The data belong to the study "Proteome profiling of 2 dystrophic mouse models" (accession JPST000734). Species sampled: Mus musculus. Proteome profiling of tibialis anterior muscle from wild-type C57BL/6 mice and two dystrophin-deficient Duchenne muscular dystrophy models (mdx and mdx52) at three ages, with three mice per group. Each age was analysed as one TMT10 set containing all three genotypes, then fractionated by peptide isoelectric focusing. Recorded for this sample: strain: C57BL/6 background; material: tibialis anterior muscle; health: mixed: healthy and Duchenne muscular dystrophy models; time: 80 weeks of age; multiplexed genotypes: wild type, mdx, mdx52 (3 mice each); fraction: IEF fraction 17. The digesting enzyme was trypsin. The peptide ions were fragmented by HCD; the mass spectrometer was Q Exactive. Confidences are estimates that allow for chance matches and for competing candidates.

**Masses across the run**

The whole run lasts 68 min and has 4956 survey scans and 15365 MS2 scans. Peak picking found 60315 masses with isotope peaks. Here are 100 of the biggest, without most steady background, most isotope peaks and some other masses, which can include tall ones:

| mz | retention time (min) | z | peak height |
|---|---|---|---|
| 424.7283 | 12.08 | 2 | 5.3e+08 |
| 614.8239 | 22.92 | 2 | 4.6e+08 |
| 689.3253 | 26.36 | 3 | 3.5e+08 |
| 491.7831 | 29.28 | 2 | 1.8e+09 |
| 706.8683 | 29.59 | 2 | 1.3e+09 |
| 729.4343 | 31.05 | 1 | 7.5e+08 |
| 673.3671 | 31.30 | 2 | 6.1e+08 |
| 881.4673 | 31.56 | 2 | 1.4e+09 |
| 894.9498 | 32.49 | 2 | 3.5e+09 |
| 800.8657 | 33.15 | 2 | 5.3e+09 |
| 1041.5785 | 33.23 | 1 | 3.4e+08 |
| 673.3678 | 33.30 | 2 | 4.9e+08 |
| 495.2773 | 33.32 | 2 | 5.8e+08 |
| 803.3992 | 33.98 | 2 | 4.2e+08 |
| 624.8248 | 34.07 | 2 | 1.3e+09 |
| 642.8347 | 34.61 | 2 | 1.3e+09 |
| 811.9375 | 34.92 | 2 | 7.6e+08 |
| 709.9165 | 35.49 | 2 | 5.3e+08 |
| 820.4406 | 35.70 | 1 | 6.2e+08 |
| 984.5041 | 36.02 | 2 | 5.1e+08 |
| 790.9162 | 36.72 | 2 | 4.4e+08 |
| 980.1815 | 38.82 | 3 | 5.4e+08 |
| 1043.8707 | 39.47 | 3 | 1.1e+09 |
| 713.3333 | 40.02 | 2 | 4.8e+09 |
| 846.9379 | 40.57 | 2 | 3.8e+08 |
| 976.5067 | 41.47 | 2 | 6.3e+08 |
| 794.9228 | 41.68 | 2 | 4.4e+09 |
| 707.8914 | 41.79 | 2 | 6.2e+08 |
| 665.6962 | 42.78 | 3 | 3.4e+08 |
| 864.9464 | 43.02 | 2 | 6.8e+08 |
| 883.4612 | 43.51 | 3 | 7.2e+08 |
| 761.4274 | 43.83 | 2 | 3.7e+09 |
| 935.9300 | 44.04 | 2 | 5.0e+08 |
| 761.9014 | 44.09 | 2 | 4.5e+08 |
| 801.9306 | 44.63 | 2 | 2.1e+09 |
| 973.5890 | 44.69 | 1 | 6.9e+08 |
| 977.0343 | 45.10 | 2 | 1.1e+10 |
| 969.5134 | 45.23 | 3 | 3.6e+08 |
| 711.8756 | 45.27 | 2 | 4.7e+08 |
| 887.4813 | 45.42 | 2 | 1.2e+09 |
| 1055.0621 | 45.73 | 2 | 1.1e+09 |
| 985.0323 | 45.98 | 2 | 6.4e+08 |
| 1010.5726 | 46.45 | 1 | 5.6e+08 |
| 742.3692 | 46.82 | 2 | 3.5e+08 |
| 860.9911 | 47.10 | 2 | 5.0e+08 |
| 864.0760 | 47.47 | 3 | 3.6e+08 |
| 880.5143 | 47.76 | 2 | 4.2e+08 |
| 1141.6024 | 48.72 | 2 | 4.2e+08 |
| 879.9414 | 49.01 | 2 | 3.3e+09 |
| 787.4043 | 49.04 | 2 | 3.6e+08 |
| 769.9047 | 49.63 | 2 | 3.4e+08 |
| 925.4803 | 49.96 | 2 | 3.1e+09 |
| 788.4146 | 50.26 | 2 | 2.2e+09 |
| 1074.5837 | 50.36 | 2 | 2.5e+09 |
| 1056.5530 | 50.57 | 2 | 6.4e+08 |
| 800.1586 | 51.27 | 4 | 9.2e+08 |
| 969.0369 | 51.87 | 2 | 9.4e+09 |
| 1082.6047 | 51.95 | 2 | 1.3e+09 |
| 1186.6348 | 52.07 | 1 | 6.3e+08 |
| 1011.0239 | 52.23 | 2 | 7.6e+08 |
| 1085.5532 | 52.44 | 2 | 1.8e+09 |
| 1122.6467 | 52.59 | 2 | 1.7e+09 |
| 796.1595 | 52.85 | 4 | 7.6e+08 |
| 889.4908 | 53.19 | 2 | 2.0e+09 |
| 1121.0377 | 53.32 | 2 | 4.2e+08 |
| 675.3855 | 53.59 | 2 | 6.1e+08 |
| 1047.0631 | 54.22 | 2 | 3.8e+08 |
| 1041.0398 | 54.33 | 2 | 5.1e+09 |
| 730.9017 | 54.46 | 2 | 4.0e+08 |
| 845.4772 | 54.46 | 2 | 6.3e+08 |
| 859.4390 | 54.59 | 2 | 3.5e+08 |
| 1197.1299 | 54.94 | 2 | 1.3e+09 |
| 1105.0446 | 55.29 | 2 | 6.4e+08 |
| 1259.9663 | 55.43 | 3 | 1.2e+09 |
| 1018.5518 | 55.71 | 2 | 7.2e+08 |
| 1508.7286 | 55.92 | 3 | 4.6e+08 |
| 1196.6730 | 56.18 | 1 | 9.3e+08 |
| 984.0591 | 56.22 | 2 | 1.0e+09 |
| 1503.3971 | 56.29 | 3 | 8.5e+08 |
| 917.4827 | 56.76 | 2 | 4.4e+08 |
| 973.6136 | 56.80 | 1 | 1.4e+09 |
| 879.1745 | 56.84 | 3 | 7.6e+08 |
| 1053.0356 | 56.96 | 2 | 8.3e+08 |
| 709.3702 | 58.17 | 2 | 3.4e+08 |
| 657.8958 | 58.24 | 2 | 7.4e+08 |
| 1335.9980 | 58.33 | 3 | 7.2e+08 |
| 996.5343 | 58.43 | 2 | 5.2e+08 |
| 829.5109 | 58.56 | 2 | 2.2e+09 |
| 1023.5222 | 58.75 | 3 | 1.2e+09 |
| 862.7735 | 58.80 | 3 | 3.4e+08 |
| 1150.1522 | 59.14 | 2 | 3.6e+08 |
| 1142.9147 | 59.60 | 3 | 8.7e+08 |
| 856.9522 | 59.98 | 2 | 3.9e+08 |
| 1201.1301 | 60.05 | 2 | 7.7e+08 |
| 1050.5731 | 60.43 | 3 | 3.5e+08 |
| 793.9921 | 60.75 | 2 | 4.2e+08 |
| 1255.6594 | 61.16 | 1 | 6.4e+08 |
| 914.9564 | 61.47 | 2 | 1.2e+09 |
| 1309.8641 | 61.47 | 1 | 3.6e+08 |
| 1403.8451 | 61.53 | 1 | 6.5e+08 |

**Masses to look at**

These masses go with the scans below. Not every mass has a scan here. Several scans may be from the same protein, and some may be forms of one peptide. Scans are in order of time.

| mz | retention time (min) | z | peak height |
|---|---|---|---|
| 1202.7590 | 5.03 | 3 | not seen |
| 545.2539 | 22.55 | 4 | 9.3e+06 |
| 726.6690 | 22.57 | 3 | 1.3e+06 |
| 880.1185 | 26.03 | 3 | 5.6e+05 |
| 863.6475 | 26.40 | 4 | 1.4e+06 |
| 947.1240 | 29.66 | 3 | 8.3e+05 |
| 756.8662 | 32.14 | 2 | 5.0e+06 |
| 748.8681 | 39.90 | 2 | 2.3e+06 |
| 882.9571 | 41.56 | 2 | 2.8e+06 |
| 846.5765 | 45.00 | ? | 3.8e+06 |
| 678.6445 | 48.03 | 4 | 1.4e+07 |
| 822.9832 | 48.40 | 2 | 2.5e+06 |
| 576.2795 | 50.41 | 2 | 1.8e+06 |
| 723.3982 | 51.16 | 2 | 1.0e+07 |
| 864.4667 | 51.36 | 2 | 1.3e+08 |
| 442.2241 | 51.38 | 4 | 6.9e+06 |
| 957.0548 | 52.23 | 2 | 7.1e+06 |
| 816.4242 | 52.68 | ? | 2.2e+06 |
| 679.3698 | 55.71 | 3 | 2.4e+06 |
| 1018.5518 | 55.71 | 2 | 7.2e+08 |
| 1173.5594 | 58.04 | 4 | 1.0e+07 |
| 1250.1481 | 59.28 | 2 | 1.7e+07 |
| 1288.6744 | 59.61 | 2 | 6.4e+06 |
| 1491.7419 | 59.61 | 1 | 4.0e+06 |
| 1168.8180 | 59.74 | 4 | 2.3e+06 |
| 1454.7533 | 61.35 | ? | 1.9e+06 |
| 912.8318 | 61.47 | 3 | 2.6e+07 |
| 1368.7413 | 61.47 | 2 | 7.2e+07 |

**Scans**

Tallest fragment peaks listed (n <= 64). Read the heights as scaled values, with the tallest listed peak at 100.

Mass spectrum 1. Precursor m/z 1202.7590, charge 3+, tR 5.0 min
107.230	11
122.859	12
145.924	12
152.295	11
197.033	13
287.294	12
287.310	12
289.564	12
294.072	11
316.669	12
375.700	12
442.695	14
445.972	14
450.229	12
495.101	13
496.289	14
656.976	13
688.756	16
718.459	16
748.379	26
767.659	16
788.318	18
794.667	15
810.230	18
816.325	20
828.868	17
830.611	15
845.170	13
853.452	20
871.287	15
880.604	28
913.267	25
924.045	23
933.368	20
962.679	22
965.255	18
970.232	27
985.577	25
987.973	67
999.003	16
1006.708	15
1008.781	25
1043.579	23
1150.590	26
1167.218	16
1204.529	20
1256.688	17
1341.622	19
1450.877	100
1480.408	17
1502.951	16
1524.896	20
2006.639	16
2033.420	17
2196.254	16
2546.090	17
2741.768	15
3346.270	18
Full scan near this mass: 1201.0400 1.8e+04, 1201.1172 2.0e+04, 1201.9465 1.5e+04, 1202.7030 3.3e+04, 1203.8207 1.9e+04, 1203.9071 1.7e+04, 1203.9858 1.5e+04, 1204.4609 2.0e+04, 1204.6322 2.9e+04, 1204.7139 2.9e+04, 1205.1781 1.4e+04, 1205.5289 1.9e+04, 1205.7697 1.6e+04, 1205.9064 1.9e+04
Candidate: no confident match

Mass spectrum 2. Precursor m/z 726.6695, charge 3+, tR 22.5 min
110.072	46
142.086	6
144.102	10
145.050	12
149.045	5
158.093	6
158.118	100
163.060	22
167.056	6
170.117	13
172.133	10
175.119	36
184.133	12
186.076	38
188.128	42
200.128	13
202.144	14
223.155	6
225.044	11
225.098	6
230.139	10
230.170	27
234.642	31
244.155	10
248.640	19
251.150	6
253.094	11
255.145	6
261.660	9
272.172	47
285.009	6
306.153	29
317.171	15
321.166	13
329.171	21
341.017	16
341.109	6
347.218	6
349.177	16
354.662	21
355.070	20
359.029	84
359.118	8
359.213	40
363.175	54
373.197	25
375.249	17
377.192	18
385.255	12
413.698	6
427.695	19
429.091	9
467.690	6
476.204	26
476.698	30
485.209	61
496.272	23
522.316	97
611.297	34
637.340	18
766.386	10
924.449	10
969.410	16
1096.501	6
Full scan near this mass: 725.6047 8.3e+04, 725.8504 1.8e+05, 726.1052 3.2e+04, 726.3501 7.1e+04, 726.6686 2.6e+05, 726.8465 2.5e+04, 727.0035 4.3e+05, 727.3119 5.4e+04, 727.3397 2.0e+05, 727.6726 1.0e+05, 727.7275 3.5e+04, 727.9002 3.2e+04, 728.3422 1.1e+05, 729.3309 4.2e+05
Candidate: (+229.16)-EHDNEDLGDSAEN(+0.98)HLPR
Posterior probability: 99%
Protein: Histidine rich calcium binding protein (Hrc, G5E8J6)
Labelled peaks:
y1	175.119
y2	272.172
y3	385.255
y4	522.316
y4++	261.660
y5	637.340
y6	766.386
y8	924.449
y10	1096.501
b1	359.213
b2	496.272
b2++	248.640
b3	611.297
b3++	306.153
b4++	363.175
b5++	427.695
b6	969.410
b6++	485.209
y1-NH3	158.093
y2-NH3	255.145
b4-NH3++	354.662
b6-H2O++	476.204
b6-NH3++	476.698
HL-CO internal	223.155
HD-CO internal	225.098
HL internal	251.150
HD internal	253.094
DNE-H2O internal	341.109
DNE internal	359.118
imm(H)	110.072
tag ion	230.170

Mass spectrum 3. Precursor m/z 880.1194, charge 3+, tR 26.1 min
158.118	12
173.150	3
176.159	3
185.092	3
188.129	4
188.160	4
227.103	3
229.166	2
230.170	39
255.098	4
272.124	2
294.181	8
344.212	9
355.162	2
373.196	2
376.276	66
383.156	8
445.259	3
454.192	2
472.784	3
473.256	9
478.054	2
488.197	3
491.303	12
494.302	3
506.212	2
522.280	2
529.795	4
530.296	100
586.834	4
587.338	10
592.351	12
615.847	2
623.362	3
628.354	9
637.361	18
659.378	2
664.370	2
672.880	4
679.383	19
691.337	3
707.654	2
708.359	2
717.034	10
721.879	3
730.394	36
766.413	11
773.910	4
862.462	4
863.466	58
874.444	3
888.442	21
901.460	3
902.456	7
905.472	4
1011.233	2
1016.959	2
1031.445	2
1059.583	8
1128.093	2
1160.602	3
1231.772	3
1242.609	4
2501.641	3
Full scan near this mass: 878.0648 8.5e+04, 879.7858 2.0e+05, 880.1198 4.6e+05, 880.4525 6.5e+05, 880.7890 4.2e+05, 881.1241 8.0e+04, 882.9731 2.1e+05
Candidate: (+229.16)-NEK(+229.16)NDITADSNDPSSTDK(+229.16)
Posterior probability: 99%
Protein: MKIAA3013 protein (Scaf11, Q6ZPE9)
Labelled peaks:
y1	376.276
y2	491.303
y3	592.351
y4	679.383
y5	766.413
y6	863.466
b1	344.212
b2	473.256
b4++	472.784
b5	1059.583
b5++	530.296
b6++	586.834
b7++	637.361
b8++	672.880
b9++	730.394
b10++	773.910
b12++	888.442
b7-H2O++	628.354
b8-NH3++	664.370
b9-NH3++	721.879
a2	445.259
p-NH3+++	874.444
PS internal	185.092
PSS internal	272.124
PSSTD internal	488.197
K(+229.16)ND internal	587.338
tag ion	230.170

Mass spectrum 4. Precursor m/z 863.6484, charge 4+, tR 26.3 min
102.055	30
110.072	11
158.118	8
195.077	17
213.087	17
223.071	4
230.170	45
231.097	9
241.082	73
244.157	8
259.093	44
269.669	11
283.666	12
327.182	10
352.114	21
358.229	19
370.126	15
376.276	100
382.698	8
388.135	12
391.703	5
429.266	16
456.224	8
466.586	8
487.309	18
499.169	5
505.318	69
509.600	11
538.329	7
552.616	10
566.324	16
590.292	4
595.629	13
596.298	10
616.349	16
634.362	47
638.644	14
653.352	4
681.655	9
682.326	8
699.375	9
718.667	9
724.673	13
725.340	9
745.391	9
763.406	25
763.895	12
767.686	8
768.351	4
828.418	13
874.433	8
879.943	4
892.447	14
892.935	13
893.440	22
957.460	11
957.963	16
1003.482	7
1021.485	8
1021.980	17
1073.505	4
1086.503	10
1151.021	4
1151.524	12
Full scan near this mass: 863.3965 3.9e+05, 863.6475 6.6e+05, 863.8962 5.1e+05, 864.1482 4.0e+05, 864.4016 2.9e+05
Candidate: (+229.16)-QAHSEEEK(+229.16)EEEEEEEEEEEEEK(+229.16) isolated at M+1
Posterior probability: 99%
Protein: Histidine rich calcium binding protein (Hrc, G5E8J6)
Labelled peaks:
y1	376.276
y2	505.318
y3	634.362
y4	763.406
y5	892.447
y6	1021.485
b1	358.229
b2	429.266
b3	566.324
b3++	283.666
b4	653.352
b4++	327.182
b5++	391.703
b6++	456.224
b8++	699.375
b8+++	466.586
b9++	763.895
b9+++	509.600
b10++	828.418
b10+++	552.616
b11++	892.935
b11+++	595.629
b12++	957.460
b12+++	638.644
b13++	1021.980
b13+++	681.655
b14++	1086.503
b14+++	724.673
b15++	1151.021
b15+++	767.686
y2-H2O	487.309
y2-H2O++	244.157
y3-H2O	616.349
y4-H2O	745.391
y5-H2O	874.433
y6-H2O	1003.482
b5-H2O++	382.698
b6-H2O	893.440
a3	538.329
EE-CO internal	231.097
EE-H2O internal	241.082
EE internal	259.093
EEE-H2O internal	370.126
EEE internal	388.135
imm(E)	102.055
imm(H)	110.072
tag ion	230.170
b12++ iso1	957.963
b15++ iso1	1151.524

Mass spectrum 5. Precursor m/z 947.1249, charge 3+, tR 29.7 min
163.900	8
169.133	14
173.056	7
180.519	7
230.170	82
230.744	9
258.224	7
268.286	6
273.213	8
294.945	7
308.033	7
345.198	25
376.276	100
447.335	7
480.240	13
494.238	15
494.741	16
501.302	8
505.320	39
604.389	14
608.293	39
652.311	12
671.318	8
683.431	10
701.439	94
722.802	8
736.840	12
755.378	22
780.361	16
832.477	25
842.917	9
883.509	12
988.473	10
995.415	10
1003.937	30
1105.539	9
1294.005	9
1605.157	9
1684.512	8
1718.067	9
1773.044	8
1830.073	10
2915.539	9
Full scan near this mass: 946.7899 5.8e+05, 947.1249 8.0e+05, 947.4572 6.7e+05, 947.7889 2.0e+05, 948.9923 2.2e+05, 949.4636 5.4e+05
Candidate: (+229.16)-DRNENEVESTSSANEDMPVEK(+229.16) isolated at M+1
Posterior probability: 90%
Protein: Retinoic acid receptor RXR-alpha (Rxra, P28700)
Labelled peaks:
y1	376.276
y2	505.320
y3	604.389
y4	701.439
y5	832.477
b1	345.198
b2	501.302
b6++	494.238
b8++	608.293
b16++	1003.937
y4-H2O	683.431
b11-H2O++	736.840
b12-H2O++	780.361
b16-NH3++	995.415
tag ion	230.170
b6++ iso1	494.741

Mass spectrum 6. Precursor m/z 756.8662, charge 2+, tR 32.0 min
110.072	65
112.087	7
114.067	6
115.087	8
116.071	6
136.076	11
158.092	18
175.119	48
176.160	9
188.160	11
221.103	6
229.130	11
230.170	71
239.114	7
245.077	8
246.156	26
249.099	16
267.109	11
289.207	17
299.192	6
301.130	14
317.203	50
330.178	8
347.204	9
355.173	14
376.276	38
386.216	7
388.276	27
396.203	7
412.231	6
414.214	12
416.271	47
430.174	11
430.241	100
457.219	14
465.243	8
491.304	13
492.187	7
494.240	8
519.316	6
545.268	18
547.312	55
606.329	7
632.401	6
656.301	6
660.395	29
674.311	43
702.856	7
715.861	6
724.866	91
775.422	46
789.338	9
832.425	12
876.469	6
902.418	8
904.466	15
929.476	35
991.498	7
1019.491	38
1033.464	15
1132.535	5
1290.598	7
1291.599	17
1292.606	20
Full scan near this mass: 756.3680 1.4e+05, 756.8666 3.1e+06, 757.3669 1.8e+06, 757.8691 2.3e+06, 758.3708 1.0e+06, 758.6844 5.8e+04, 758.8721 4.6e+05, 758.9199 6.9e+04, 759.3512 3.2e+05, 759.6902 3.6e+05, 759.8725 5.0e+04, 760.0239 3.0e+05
Candidate: (+229.16)-SVMIDEDM(+15.99)TAR
Posterior probability: 99%
Protein: Scaffold protein ILK (Ilk, O55222)
Labelled peaks:
y1	175.119
y2	246.156
y3	347.204
y4	494.240
b1	317.203
b2	416.271
b3	547.312
b4	660.395
b5	775.422
b6	904.466
b7	1019.491
y1-NH3	158.092
y2-NH3	229.130
y3-NH3	330.178
y4-CH4SO	430.241
y5-CH4SO	545.268
y6-CH4SO	674.311
y7-CH4SO	789.338
y8-CH4SO	902.418
y9-CH4SO	1033.464
y10-CH4SO	1132.535
a1	289.207
a2	388.276
a3	519.316
a4	632.401
a6	876.469
a7	991.498
p-CH4SO++	724.866
imm(R-NH3)	112.087
tag ion	230.170

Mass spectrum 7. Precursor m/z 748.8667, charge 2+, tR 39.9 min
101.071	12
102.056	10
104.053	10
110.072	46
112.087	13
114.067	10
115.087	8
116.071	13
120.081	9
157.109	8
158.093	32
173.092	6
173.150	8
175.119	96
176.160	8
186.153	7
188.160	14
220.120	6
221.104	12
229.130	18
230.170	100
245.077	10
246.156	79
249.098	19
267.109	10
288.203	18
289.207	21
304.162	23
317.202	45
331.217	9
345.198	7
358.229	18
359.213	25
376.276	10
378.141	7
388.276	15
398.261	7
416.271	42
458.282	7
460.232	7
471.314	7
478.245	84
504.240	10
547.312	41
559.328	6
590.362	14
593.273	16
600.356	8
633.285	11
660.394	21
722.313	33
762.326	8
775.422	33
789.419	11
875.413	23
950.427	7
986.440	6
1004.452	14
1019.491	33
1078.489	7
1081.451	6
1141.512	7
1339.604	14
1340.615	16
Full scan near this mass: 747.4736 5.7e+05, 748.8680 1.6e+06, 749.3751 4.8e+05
Relative to scan 6, the neutral mass is about 16.00 Da lighter. Recurring here: scan 6's b1, b2, b3, b4, b5, b7, y1 and y2. Shifted by that mass: that scan's y4 to 478.245.
Candidate: (+229.16)-SVMIDEDMTAR
Posterior probability: 99%
Protein: Scaffold protein ILK (Ilk, O55222)
Labelled peaks:
y1	175.119
y2	246.156
y4	478.245
y5	593.273
y6	722.313
y8	950.427
b1	317.202
b2	416.271
b3	547.312
b4	660.394
b5	775.422
b7	1019.491
y1-H2O	157.109
y1-NH3	158.093
y2-NH3	229.130
y4-H2O	460.232
b2-H2O	398.261
a1	289.207
a2	388.276
TA internal	173.092
DE internal	245.077
imm(E)	102.056
imm(M)	104.053
imm(R-NH3)	112.087
tag ion	230.170

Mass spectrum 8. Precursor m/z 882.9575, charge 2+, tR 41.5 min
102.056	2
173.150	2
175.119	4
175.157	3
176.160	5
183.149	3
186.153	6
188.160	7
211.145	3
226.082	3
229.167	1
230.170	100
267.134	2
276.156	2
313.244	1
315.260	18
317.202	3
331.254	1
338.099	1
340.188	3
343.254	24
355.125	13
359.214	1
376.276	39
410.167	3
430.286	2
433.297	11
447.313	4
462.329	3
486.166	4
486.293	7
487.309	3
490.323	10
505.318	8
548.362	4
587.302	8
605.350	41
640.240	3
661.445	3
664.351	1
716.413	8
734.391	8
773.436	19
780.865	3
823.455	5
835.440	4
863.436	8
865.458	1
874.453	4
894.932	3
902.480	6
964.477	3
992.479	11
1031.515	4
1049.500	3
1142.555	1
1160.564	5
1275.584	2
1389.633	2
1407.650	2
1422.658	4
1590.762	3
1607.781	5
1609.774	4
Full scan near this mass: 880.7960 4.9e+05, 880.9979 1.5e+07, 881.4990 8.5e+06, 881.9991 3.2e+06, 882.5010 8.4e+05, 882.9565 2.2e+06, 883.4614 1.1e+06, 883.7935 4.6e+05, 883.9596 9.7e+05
Candidate: (+229.16)-LFDEEEGPNEK(+229.16)
Posterior probability: 99%
Protein: 17S U2 SnRNP complex component HTATSF1 (Htatsf1, Q8BGC0)
Labelled peaks:
y1	376.276
y2	505.318
y4	716.413
y5	773.436
y6	902.480
y7	1031.515
y8	1160.564
y9	1275.584
y10	1422.658
b1	343.254
b2	490.323
b3	605.350
b4	734.391
b5	863.436
b6	992.479
b7	1049.500
b10	1389.633
y2-H2O	487.309
y8-H2O	1142.555
a1	315.260
a2	462.329
a5	835.440
a6	964.477
imm(E)	102.056
tag ion	230.170

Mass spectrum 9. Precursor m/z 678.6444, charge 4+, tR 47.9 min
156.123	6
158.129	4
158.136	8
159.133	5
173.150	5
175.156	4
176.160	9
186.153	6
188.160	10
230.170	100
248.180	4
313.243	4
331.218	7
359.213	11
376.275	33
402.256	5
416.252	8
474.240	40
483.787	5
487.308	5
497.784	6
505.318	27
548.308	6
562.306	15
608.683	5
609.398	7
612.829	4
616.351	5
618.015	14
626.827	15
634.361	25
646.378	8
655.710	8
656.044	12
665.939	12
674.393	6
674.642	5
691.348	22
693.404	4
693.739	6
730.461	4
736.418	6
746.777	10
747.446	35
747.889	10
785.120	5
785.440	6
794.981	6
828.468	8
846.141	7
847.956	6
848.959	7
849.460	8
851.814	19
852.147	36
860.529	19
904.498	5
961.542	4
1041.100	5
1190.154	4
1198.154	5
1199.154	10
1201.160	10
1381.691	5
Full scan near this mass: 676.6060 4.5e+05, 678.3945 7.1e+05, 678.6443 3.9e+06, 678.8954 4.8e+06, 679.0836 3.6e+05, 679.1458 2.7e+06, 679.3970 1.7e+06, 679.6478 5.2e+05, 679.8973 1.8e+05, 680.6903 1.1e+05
Candidate: (+229.16)-EDK(+229.16)YEEEIK(+229.16)LLEEK(+229.16)
Posterior probability: 99%
Protein: Tropomyosin beta chain (Tpm2, P58774)
Labelled peaks:
y1	376.275
y2	505.318
y3	634.361
y4	747.446
y5	860.529
y6++	609.398
y7++	665.939
y8++	730.461
y8+++	487.308
y9++	794.981
y12+++	746.777
y13+++	785.120
b1	359.213
b2	474.240
b3++	416.252
b4++	497.784
b5++	562.306
b6++	626.827
b7	1381.691
b7++	691.348
b8++	747.889
b9+++	618.015
b10+++	655.710
b11+++	693.404
b12+++	736.418
y3-H2O	616.351
a1	331.218
p-NH3++++	674.393
tag ion	230.170
b10+++ iso1	656.044
p-NH3++++ iso1	674.642
b11+++ iso1	693.739

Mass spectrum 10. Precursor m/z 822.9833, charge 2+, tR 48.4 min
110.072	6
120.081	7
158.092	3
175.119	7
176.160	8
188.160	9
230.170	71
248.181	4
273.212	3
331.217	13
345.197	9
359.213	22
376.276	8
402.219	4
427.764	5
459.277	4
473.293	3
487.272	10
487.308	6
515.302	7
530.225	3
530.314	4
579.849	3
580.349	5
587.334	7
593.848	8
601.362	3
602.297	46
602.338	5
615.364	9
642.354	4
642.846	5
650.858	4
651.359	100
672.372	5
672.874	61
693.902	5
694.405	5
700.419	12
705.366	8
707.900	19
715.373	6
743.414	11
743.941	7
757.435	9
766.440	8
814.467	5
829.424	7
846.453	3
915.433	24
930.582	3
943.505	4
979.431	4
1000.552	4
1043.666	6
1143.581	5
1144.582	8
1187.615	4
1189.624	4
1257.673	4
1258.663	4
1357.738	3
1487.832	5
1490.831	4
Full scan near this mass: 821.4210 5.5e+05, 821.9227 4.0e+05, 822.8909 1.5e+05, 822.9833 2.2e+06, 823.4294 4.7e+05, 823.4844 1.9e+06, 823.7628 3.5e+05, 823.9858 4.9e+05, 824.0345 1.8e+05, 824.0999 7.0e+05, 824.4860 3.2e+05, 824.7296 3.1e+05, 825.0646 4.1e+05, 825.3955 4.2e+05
Candidate: (+229.16)-EQDINK(+229.16)DLVI
Posterior probability: 99%
Protein: SPARC (Sparc, P07214)
Labelled peaks:
y4	459.277
y6	930.582
y7	1043.666
y8++	579.849
b1	359.213
b2	487.272
b3	602.297
b5	829.424
b6++	593.848
b7++	651.359
b8++	707.900
b9++	757.435
b7-H2O++	642.354
b7-NH3++	642.846
a1	331.217
p-NH3++	814.467
NK(+229.16)D internal	587.334
DINK(+229.16) internal	700.419
tag ion	230.170

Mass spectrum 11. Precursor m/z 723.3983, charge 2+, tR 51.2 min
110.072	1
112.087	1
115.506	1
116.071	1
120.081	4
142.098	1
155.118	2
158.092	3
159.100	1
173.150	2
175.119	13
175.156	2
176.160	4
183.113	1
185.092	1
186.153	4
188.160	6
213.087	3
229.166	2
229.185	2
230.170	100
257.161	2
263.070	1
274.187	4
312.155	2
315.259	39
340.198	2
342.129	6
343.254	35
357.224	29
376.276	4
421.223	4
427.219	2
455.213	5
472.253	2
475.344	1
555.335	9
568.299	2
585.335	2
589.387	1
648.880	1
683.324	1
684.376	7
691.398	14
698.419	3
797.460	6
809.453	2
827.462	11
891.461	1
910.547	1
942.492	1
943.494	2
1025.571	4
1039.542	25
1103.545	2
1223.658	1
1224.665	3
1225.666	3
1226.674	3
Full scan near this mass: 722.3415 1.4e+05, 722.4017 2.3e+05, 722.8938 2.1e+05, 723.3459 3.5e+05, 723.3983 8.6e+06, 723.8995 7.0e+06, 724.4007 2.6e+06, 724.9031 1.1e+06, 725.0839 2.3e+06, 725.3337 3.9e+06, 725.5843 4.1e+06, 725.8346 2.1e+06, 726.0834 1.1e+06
Candidate: (+229.16)-IPDEIIDM(+15.99)VR
Posterior probability: 99%
Protein: U6 snRNA-associated Sm-like protein LSm4 (Lsm4, Q9QXA5)
Labelled peaks:
y1	175.119
y2	274.187
y3	421.223
y7	891.461
y9	1103.545
b1	343.254
b3	555.335
b4	684.376
b5	797.460
b6	910.547
b7	1025.571
y1-NH3	158.092
y2-NH3	257.161
y3-CH4SO	357.224
y4-CH4SO	472.253
y5-CH4SO	585.335
y6-CH4SO	698.419
y7-CH4SO	827.462
y8-CH4SO	942.492
y9-CH4SO	1039.542
a1	315.259
p-CH4SO++	691.398
PDE internal	342.129
PDEI internal	455.213
PDEII internal	568.299
PDEIID internal	683.324
imm(R-NH3)	112.087
tag ion	230.170
y8-CH4SO iso1	943.494

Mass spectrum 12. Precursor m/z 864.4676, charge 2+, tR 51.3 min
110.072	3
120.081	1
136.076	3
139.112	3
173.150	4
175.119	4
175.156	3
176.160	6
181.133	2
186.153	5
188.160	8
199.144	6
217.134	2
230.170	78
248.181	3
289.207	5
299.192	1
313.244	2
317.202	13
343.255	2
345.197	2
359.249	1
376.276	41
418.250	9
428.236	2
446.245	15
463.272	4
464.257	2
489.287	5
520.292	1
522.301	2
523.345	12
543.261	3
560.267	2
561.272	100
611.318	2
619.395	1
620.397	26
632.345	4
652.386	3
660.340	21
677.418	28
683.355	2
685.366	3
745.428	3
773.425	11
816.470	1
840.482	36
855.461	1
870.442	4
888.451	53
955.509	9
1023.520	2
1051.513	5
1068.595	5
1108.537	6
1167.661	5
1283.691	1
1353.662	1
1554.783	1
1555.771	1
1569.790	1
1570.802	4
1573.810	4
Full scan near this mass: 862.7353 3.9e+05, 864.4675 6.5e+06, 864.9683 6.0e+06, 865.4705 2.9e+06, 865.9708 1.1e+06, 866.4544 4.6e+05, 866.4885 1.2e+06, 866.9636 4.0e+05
Candidate: (+229.16)-SEDVLDYGPFK(+229.16)
Posterior probability: 99%
Protein: Dolichyl-diphosphooligosaccharide--protein glycosyltransferase subunit 1 (Rpn1, Q91YQ5)
Labelled peaks:
y1	376.276
y2	523.345
y3	620.397
y4	677.418
y5	840.482
y6	955.509
y7	1068.595
y8	1167.661
b1	317.202
b2	446.245
b3	561.272
b4	660.340
b5	773.425
b6	888.451
b7	1051.513
b8	1108.537
y1-NH3	359.249
b2-H2O	428.236
b3-H2O	543.261
b6-H2O	870.442
a1	289.207
a2	418.250
a4	632.345
a5	745.428
a7	1023.520
p-H2O++	855.461
imm(F)	120.081
imm(Y)	136.076
tag ion	230.170

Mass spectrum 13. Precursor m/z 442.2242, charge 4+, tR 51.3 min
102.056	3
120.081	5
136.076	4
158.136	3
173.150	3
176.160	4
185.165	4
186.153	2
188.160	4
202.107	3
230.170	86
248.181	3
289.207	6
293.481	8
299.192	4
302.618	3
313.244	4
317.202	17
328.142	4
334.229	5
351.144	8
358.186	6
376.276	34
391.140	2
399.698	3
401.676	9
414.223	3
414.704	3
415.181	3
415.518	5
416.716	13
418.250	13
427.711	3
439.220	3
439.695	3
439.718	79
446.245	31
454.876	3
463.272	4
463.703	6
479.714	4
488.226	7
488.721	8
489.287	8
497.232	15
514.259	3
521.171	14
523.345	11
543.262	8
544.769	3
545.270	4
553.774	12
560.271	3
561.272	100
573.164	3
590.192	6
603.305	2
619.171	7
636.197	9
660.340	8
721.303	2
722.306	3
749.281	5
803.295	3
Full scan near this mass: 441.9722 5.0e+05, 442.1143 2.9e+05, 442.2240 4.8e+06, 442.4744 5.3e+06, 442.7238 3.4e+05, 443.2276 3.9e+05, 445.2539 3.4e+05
Candidate: no confident match

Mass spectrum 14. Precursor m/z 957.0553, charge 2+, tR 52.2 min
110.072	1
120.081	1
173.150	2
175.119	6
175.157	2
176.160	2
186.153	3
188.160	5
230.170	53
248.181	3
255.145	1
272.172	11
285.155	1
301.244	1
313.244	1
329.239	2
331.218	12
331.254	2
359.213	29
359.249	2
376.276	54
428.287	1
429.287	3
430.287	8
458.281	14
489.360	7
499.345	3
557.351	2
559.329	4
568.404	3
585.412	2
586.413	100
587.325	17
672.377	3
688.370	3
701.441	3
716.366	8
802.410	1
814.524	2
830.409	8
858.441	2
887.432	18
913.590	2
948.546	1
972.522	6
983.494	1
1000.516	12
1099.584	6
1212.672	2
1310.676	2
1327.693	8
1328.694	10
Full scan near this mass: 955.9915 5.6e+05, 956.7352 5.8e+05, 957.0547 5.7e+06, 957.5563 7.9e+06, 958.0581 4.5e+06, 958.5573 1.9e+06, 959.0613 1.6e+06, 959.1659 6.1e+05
Candidate: (+229.16)-EVEENGIVLDPLK(+229.16)
Posterior probability: 99%
Protein: Ceramide transfer protein (Cert1, Q9EQG9)
Labelled peaks:
y1	376.276
y2	489.360
y3	586.413
y4	701.441
y5	814.524
y6	913.590
b1	359.213
b2	458.281
b3	587.325
b4	716.366
b5	830.409
b6	887.432
b7	1000.516
b8	1099.584
b9	1212.672
b10	1327.693
y1-NH3	359.249
y3-H2O	568.404
b7-NH3	983.494
b10-NH3	1310.676
a1	331.218
a2	430.287
a3	559.329
a4	688.370
a5	802.410
a7	972.522
p-NH3++	948.546
NGI internal	285.155
tag ion	230.170
b10 iso1	1328.694

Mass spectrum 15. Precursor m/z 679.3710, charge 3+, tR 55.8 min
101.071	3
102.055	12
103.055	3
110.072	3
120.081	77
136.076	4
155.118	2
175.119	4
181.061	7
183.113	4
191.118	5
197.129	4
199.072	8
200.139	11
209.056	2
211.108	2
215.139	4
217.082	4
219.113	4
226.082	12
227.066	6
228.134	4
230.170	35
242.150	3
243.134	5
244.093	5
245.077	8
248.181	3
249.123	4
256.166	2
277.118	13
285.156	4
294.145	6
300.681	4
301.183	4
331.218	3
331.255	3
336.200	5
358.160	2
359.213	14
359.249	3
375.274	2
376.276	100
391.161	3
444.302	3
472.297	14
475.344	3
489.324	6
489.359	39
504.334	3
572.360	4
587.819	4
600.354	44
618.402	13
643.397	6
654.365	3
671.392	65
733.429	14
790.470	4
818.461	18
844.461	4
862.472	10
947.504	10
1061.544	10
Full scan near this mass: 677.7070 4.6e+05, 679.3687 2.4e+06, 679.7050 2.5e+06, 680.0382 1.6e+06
Candidate: (+229.16)-ELQAFENIEDEIK(+229.16)
Posterior probability: 99%
Protein: Calsequestrin-1 (Casq1, O09165)
Labelled peaks:
y1	376.276
y2	489.359
y3	618.402
y4	733.429
y5	862.472
b1	359.213
b2	472.297
b3	600.354
b4	671.392
b5	818.461
b6	947.504
b7	1061.544
y1-NH3	359.249
y5-H2O	844.461
b4-NH3	654.365
a1	331.218
a2	444.302
a3	572.360
a4	643.397
a5	790.470
AF-CO internal	191.118
NI-CO internal	200.139
IE-CO internal	215.139
ED-CO internal	217.082
AF internal	219.113
EN-H2O internal	226.082
ED-H2O internal	227.066
NI internal	228.134
LQ internal	242.150
IE internal	243.134
EN internal	244.093
ED internal	245.077
FE-CO internal	249.123
FE internal	277.118
IED internal	358.160
FEN internal	391.161
imm(Q)	101.071
imm(E)	102.055
imm(F)	120.081
tag ion	230.170

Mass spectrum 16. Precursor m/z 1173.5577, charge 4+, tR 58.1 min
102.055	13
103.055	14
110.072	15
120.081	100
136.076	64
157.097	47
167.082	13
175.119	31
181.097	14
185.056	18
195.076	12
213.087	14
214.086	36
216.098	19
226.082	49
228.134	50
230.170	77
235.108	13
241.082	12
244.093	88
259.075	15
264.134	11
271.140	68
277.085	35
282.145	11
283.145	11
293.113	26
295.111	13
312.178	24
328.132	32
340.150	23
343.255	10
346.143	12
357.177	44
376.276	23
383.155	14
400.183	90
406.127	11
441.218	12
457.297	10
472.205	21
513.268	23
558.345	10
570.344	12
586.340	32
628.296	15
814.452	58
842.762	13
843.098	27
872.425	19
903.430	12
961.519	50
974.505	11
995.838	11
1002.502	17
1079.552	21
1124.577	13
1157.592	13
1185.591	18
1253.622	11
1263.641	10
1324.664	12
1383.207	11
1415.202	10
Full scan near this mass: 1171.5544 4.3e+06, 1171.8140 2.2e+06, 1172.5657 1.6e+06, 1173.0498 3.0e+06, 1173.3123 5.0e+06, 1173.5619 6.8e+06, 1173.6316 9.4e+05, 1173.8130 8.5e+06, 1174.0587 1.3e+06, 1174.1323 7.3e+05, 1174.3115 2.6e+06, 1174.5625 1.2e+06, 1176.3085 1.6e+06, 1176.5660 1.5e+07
Candidate: (+229.16)-LNEIDFYEAFM(+15.99)EEPMTIPDK(+229.16)PNSEEEIVSFVEEHR isolated at M+3
Posterior probability: 45%
Also possible: (+229.16)-LNEIDFYEAFMEEPM(+15.99)TIPDK(+229.16)PNSEEEIVSFVEEHR isolated at M+3 (40%)
These differ only in where the modification sits.
Protein: Calsequestrin-1 (Casq1, O09165)
Labelled peaks, taking the likeliest candidate:
y1	175.119
y2	312.178
y3	441.218
y7	903.430
y8	1002.502
y16++	1079.552
y18++	1185.591
b1	343.255
b2	457.297
b3	586.340
b5	814.452
b6	961.519
b7	1124.577
b8	1253.622
b9	1324.664
a3	558.345
NEI internal	357.177
M(+15.99)EE internal	406.127
NEID internal	472.205
PDK(+229.16) internal	570.344
imm(E)	102.055
imm(H)	110.072
imm(F)	120.081
imm(Y)	136.076
tag ion	230.170

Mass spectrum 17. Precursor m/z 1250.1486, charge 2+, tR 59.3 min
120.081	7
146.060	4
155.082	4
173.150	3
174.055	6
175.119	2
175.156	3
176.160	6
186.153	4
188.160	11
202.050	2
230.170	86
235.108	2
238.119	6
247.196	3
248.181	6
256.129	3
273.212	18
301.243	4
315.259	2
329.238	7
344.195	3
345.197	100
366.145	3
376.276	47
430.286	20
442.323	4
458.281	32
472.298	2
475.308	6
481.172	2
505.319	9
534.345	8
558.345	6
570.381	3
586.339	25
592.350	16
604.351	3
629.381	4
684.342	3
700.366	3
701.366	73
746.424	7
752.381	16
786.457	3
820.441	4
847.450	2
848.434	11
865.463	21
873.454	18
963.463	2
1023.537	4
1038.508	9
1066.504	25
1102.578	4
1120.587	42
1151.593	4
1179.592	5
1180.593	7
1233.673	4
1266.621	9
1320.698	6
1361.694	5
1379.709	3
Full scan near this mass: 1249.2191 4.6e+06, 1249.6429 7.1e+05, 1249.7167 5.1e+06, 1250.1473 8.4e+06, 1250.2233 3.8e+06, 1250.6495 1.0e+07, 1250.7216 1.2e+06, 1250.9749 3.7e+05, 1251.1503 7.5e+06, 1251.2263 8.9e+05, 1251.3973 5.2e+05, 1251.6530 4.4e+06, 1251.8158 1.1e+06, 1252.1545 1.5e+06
Candidate: (+229.16)-DIQDFW(+31.99)ISLPGTLC(+57.02)SEK(+229.16)
Posterior probability: 90%
Protein: Glypican-1 (Gpc1, Q9QZF2)
Labelled peaks:
y1	376.276
y2	505.319
y3	592.350
y4	752.381
y5	865.463
y7	1023.537
y8	1120.587
y9	1233.673
y10	1320.698
b1	345.197
b2	458.281
b3	586.339
b4	701.366
b5	848.434
b6	1066.504
b7	1179.592
b8	1266.621
b9	1379.709
y5-H2O	847.450
y8-H2O	1102.578
b4-NH3	684.342
b9-H2O	1361.694
a2	430.286
a3	558.345
a5	820.441
a6	1038.508
a7	1151.593
PG internal	155.082
PGT-H2O internal	238.119
PGT internal	256.129
FW(+31.99) internal	366.145
DFW(+31.99) internal	481.172
imm(F)	120.081
tag ion	230.170
b7 iso1	1180.593

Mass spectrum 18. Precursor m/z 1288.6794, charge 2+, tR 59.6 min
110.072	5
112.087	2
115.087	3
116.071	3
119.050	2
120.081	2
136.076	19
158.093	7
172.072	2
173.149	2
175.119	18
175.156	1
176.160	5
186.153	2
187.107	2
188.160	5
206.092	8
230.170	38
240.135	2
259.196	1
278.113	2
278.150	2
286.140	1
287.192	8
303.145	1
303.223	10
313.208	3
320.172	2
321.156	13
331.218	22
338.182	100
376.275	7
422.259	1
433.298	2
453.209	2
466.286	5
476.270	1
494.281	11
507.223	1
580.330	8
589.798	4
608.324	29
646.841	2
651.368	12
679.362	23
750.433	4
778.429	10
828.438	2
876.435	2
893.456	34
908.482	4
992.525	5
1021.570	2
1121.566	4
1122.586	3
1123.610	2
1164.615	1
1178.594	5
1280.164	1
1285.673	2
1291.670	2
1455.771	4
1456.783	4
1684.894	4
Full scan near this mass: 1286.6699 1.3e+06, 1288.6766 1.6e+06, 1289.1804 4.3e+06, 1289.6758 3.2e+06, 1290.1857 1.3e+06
Candidate: (+229.16)-TYNAVDVEGLYTLGTVVVDYR
Posterior probability: 99%
Protein: Clustered mitochondria protein homolog (Cluh, Q5SW19)
Labelled peaks:
y1	175.119
y2	338.182
y3	453.209
y8	908.482
y9	1021.570
y11	1285.673
y13	1455.771
b1	331.218
b2	494.281
b3	608.324
b4	679.362
b5	778.429
b6	893.456
b7	992.525
b8	1121.566
b9	1178.594
b10	1291.670
y1-NH3	158.093
y2-H2O	320.172
y2-NH3	321.156
b2-H2O	476.270
b6-NH3	876.435
a1	303.223
a2	466.286
a3	580.330
a4	651.368
a5	750.433
p-NH3++	1280.164
YN internal	278.113
AVD internal	286.140
imm(R-NH3)	112.087
imm(Y)	136.076
tag ion	230.170
y13 iso1	1456.783

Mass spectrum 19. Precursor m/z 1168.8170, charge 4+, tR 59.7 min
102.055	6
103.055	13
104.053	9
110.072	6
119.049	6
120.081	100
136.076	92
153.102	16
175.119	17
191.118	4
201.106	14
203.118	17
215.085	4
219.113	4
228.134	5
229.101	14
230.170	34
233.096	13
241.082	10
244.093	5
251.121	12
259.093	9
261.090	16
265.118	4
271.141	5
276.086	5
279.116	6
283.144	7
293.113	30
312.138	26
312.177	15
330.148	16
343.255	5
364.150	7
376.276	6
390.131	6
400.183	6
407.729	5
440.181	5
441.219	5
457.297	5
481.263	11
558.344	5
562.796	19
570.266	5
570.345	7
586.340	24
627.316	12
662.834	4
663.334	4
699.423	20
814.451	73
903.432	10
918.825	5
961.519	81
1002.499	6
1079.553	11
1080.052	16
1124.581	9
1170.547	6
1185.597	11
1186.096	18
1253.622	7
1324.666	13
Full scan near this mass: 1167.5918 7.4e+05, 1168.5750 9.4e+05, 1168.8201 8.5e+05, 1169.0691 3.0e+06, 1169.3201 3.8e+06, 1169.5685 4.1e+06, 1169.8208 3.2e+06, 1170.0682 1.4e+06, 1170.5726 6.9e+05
Candidate: (+229.16)-LNEIDFYEAFMEEPMTIPDK(+229.16)PNSEEEIVSFVEEHR
Posterior probability: 99%
Protein: Calsequestrin-1 (Casq1, O09165)
Labelled peaks:
y1	175.119
y2	312.177
y3	441.219
y4	570.266
y7	903.432
y8	1002.499
y16++	1079.553
y18++	1185.597
b1	343.255
b2	457.297
b3	586.340
b4	699.423
b5	814.451
b6	961.519
b7	1124.581
b8	1253.622
b9	1324.666
a3	558.344
AF-CO internal	191.118
PM-CO internal	201.106
MT-H2O internal	215.085
AF internal	219.113
PM internal	229.101
MT internal	233.096
EE-H2O internal	241.082
NE internal	244.093
FM-CO internal	251.121
EE internal	259.093
ME internal	261.090
YE-CO internal	265.118
FM internal	279.116
YE internal	293.113
PMT-H2O internal	312.138
PMT internal	330.148
YEA internal	364.150
MEE internal	390.131
FYE internal	440.181
PDK(+229.16) internal	570.345
imm(E)	102.055
imm(M)	104.053
imm(H)	110.072
imm(F)	120.081
imm(Y)	136.076
tag ion	230.170
y16++ iso1	1080.052
y18++ iso1	1186.096

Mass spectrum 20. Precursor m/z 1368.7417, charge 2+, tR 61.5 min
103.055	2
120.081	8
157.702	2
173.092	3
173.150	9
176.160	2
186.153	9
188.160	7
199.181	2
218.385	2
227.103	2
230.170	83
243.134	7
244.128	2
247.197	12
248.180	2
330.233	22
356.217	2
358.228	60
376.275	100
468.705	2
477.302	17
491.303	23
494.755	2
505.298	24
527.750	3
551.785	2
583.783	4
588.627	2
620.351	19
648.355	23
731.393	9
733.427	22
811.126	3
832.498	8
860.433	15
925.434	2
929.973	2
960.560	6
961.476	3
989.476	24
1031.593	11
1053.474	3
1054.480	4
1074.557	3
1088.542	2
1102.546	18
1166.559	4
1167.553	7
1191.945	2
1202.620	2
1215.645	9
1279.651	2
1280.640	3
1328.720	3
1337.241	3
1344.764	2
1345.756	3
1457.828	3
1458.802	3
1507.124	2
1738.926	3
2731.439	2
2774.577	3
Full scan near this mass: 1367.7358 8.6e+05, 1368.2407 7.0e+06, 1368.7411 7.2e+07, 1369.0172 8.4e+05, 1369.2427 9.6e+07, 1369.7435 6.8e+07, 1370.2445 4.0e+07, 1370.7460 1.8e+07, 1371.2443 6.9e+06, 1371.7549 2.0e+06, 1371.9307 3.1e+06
Candidate: (+229.16)-QFE(+14.02)M(+15.99)EELILELAAQVLEDK(+229.16)
Posterior probability: 90%
Protein: Calsequestrin-1 (Casq1, O09165)
Labelled peaks:
y1	376.275
y2	491.303
y3	620.351
y4	733.427
y5	832.498
y6	960.560
y7	1031.593
y10	1344.764
y11	1457.828
b1	358.228
b2	505.298
b3	648.355
b6	1053.474
b7	1166.559
b8	1279.651
b4-CH4SO	731.393
b5-CH4SO	860.433
b6-CH4SO	989.476
b8-CH4SO	1215.645
a1	330.233
a2	477.302
EL internal	243.134
ELI internal	356.217
imm(F)	120.081
tag ion	230.170
b6 iso1	1054.480
y10 iso1	1345.756

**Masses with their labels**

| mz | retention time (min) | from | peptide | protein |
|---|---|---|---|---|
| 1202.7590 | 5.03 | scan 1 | no label | - |
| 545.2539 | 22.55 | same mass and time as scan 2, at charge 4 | (+229.16)-EHDNEDLGDSAEN(+0.98)HLPR | Hrc |
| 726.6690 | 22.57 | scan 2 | (+229.16)-EHDNEDLGDSAEN(+0.98)HLPR | Hrc |
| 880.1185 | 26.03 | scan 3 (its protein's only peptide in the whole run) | (+229.16)-NEK(+229.16)NDITADSNDPSSTDK(+229.16) | Scaf11 (rests on one peptide) |
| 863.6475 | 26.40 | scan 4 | (+229.16)-QAHSEEEK(+229.16)EEEEEEEEEEEEEK(+229.16) isolated at M+1 | Hrc |
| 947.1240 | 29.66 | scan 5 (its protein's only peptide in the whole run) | (+229.16)-DRNENEVESTSSANEDMPVEK(+229.16) isolated at M+1 | Rxra (rests on one peptide) |
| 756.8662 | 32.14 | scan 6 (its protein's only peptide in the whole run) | (+229.16)-SVMIDEDM(+15.99)TAR | Ilk (rests on one peptide) |
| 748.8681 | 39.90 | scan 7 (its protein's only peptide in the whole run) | (+229.16)-SVMIDEDMTAR | Ilk (rests on one peptide) |
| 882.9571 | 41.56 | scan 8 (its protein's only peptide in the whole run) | (+229.16)-LFDEEEGPNEK(+229.16) | Htatsf1 (rests on one peptide) |
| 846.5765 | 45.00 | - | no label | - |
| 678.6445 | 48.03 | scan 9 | (+229.16)-EDK(+229.16)YEEEIK(+229.16)LLEEK(+229.16) | Tpm2 |
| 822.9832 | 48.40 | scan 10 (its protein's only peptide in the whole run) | (+229.16)-EQDINK(+229.16)DLVI | Sparc (rests on one peptide) |
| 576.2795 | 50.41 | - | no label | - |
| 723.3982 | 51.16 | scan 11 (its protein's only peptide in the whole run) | (+229.16)-IPDEIIDM(+15.99)VR | Lsm4 (rests on one peptide) |
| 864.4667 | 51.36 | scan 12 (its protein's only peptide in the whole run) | (+229.16)-SEDVLDYGPFK(+229.16) | Rpn1 (rests on one peptide) |
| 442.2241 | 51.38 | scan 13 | no label | - |
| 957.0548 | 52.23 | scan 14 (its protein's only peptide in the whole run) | (+229.16)-EVEENGIVLDPLK(+229.16) | Cert1 (rests on one peptide) |
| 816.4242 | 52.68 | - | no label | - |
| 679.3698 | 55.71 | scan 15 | (+229.16)-ELQAFENIEDEIK(+229.16) | Casq1 |
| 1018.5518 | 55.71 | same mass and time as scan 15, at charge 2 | (+229.16)-ELQAFENIEDEIK(+229.16) | Casq1 |
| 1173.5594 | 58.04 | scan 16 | (+229.16)-LNEIDFYEAFM(+15.99)EEPMTIPDK(+229.16)PNSEEEIVSFVEEHR isolated at M+3 (site uncertain) | Casq1 |
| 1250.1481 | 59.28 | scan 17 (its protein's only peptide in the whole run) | (+229.16)-DIQDFW(+31.99)ISLPGTLC(+57.02)SEK(+229.16) | Gpc1 (rests on one peptide) |
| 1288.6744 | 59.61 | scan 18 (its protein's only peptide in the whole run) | (+229.16)-TYNAVDVEGLYTLGTVVVDYR | Cluh (rests on one peptide) |
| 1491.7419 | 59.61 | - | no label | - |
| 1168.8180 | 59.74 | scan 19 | (+229.16)-LNEIDFYEAFMEEPMTIPDK(+229.16)PNSEEEIVSFVEEHR | Casq1 |
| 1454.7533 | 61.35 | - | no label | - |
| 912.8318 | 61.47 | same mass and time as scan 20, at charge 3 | (+229.16)-QFE(+14.02)M(+15.99)EELILELAAQVLEDK(+229.16) | Casq1 |
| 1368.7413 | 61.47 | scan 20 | (+229.16)-QFE(+14.02)M(+15.99)EELILELAAQVLEDK(+229.16) | Casq1 |

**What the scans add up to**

- Scans 2 and 4: 2 peptides of Histidine rich calcium binding protein (Hrc, G5E8J6). These scans cover residues 120-136 and 539-560 of its 738 residues.
- Scans 15, 16, 19 and 20: 3 peptides of Calsequestrin-1 (Casq1, O09165). These scans cover residues 84-102, 169-181 and 226-260 of its 405 residues.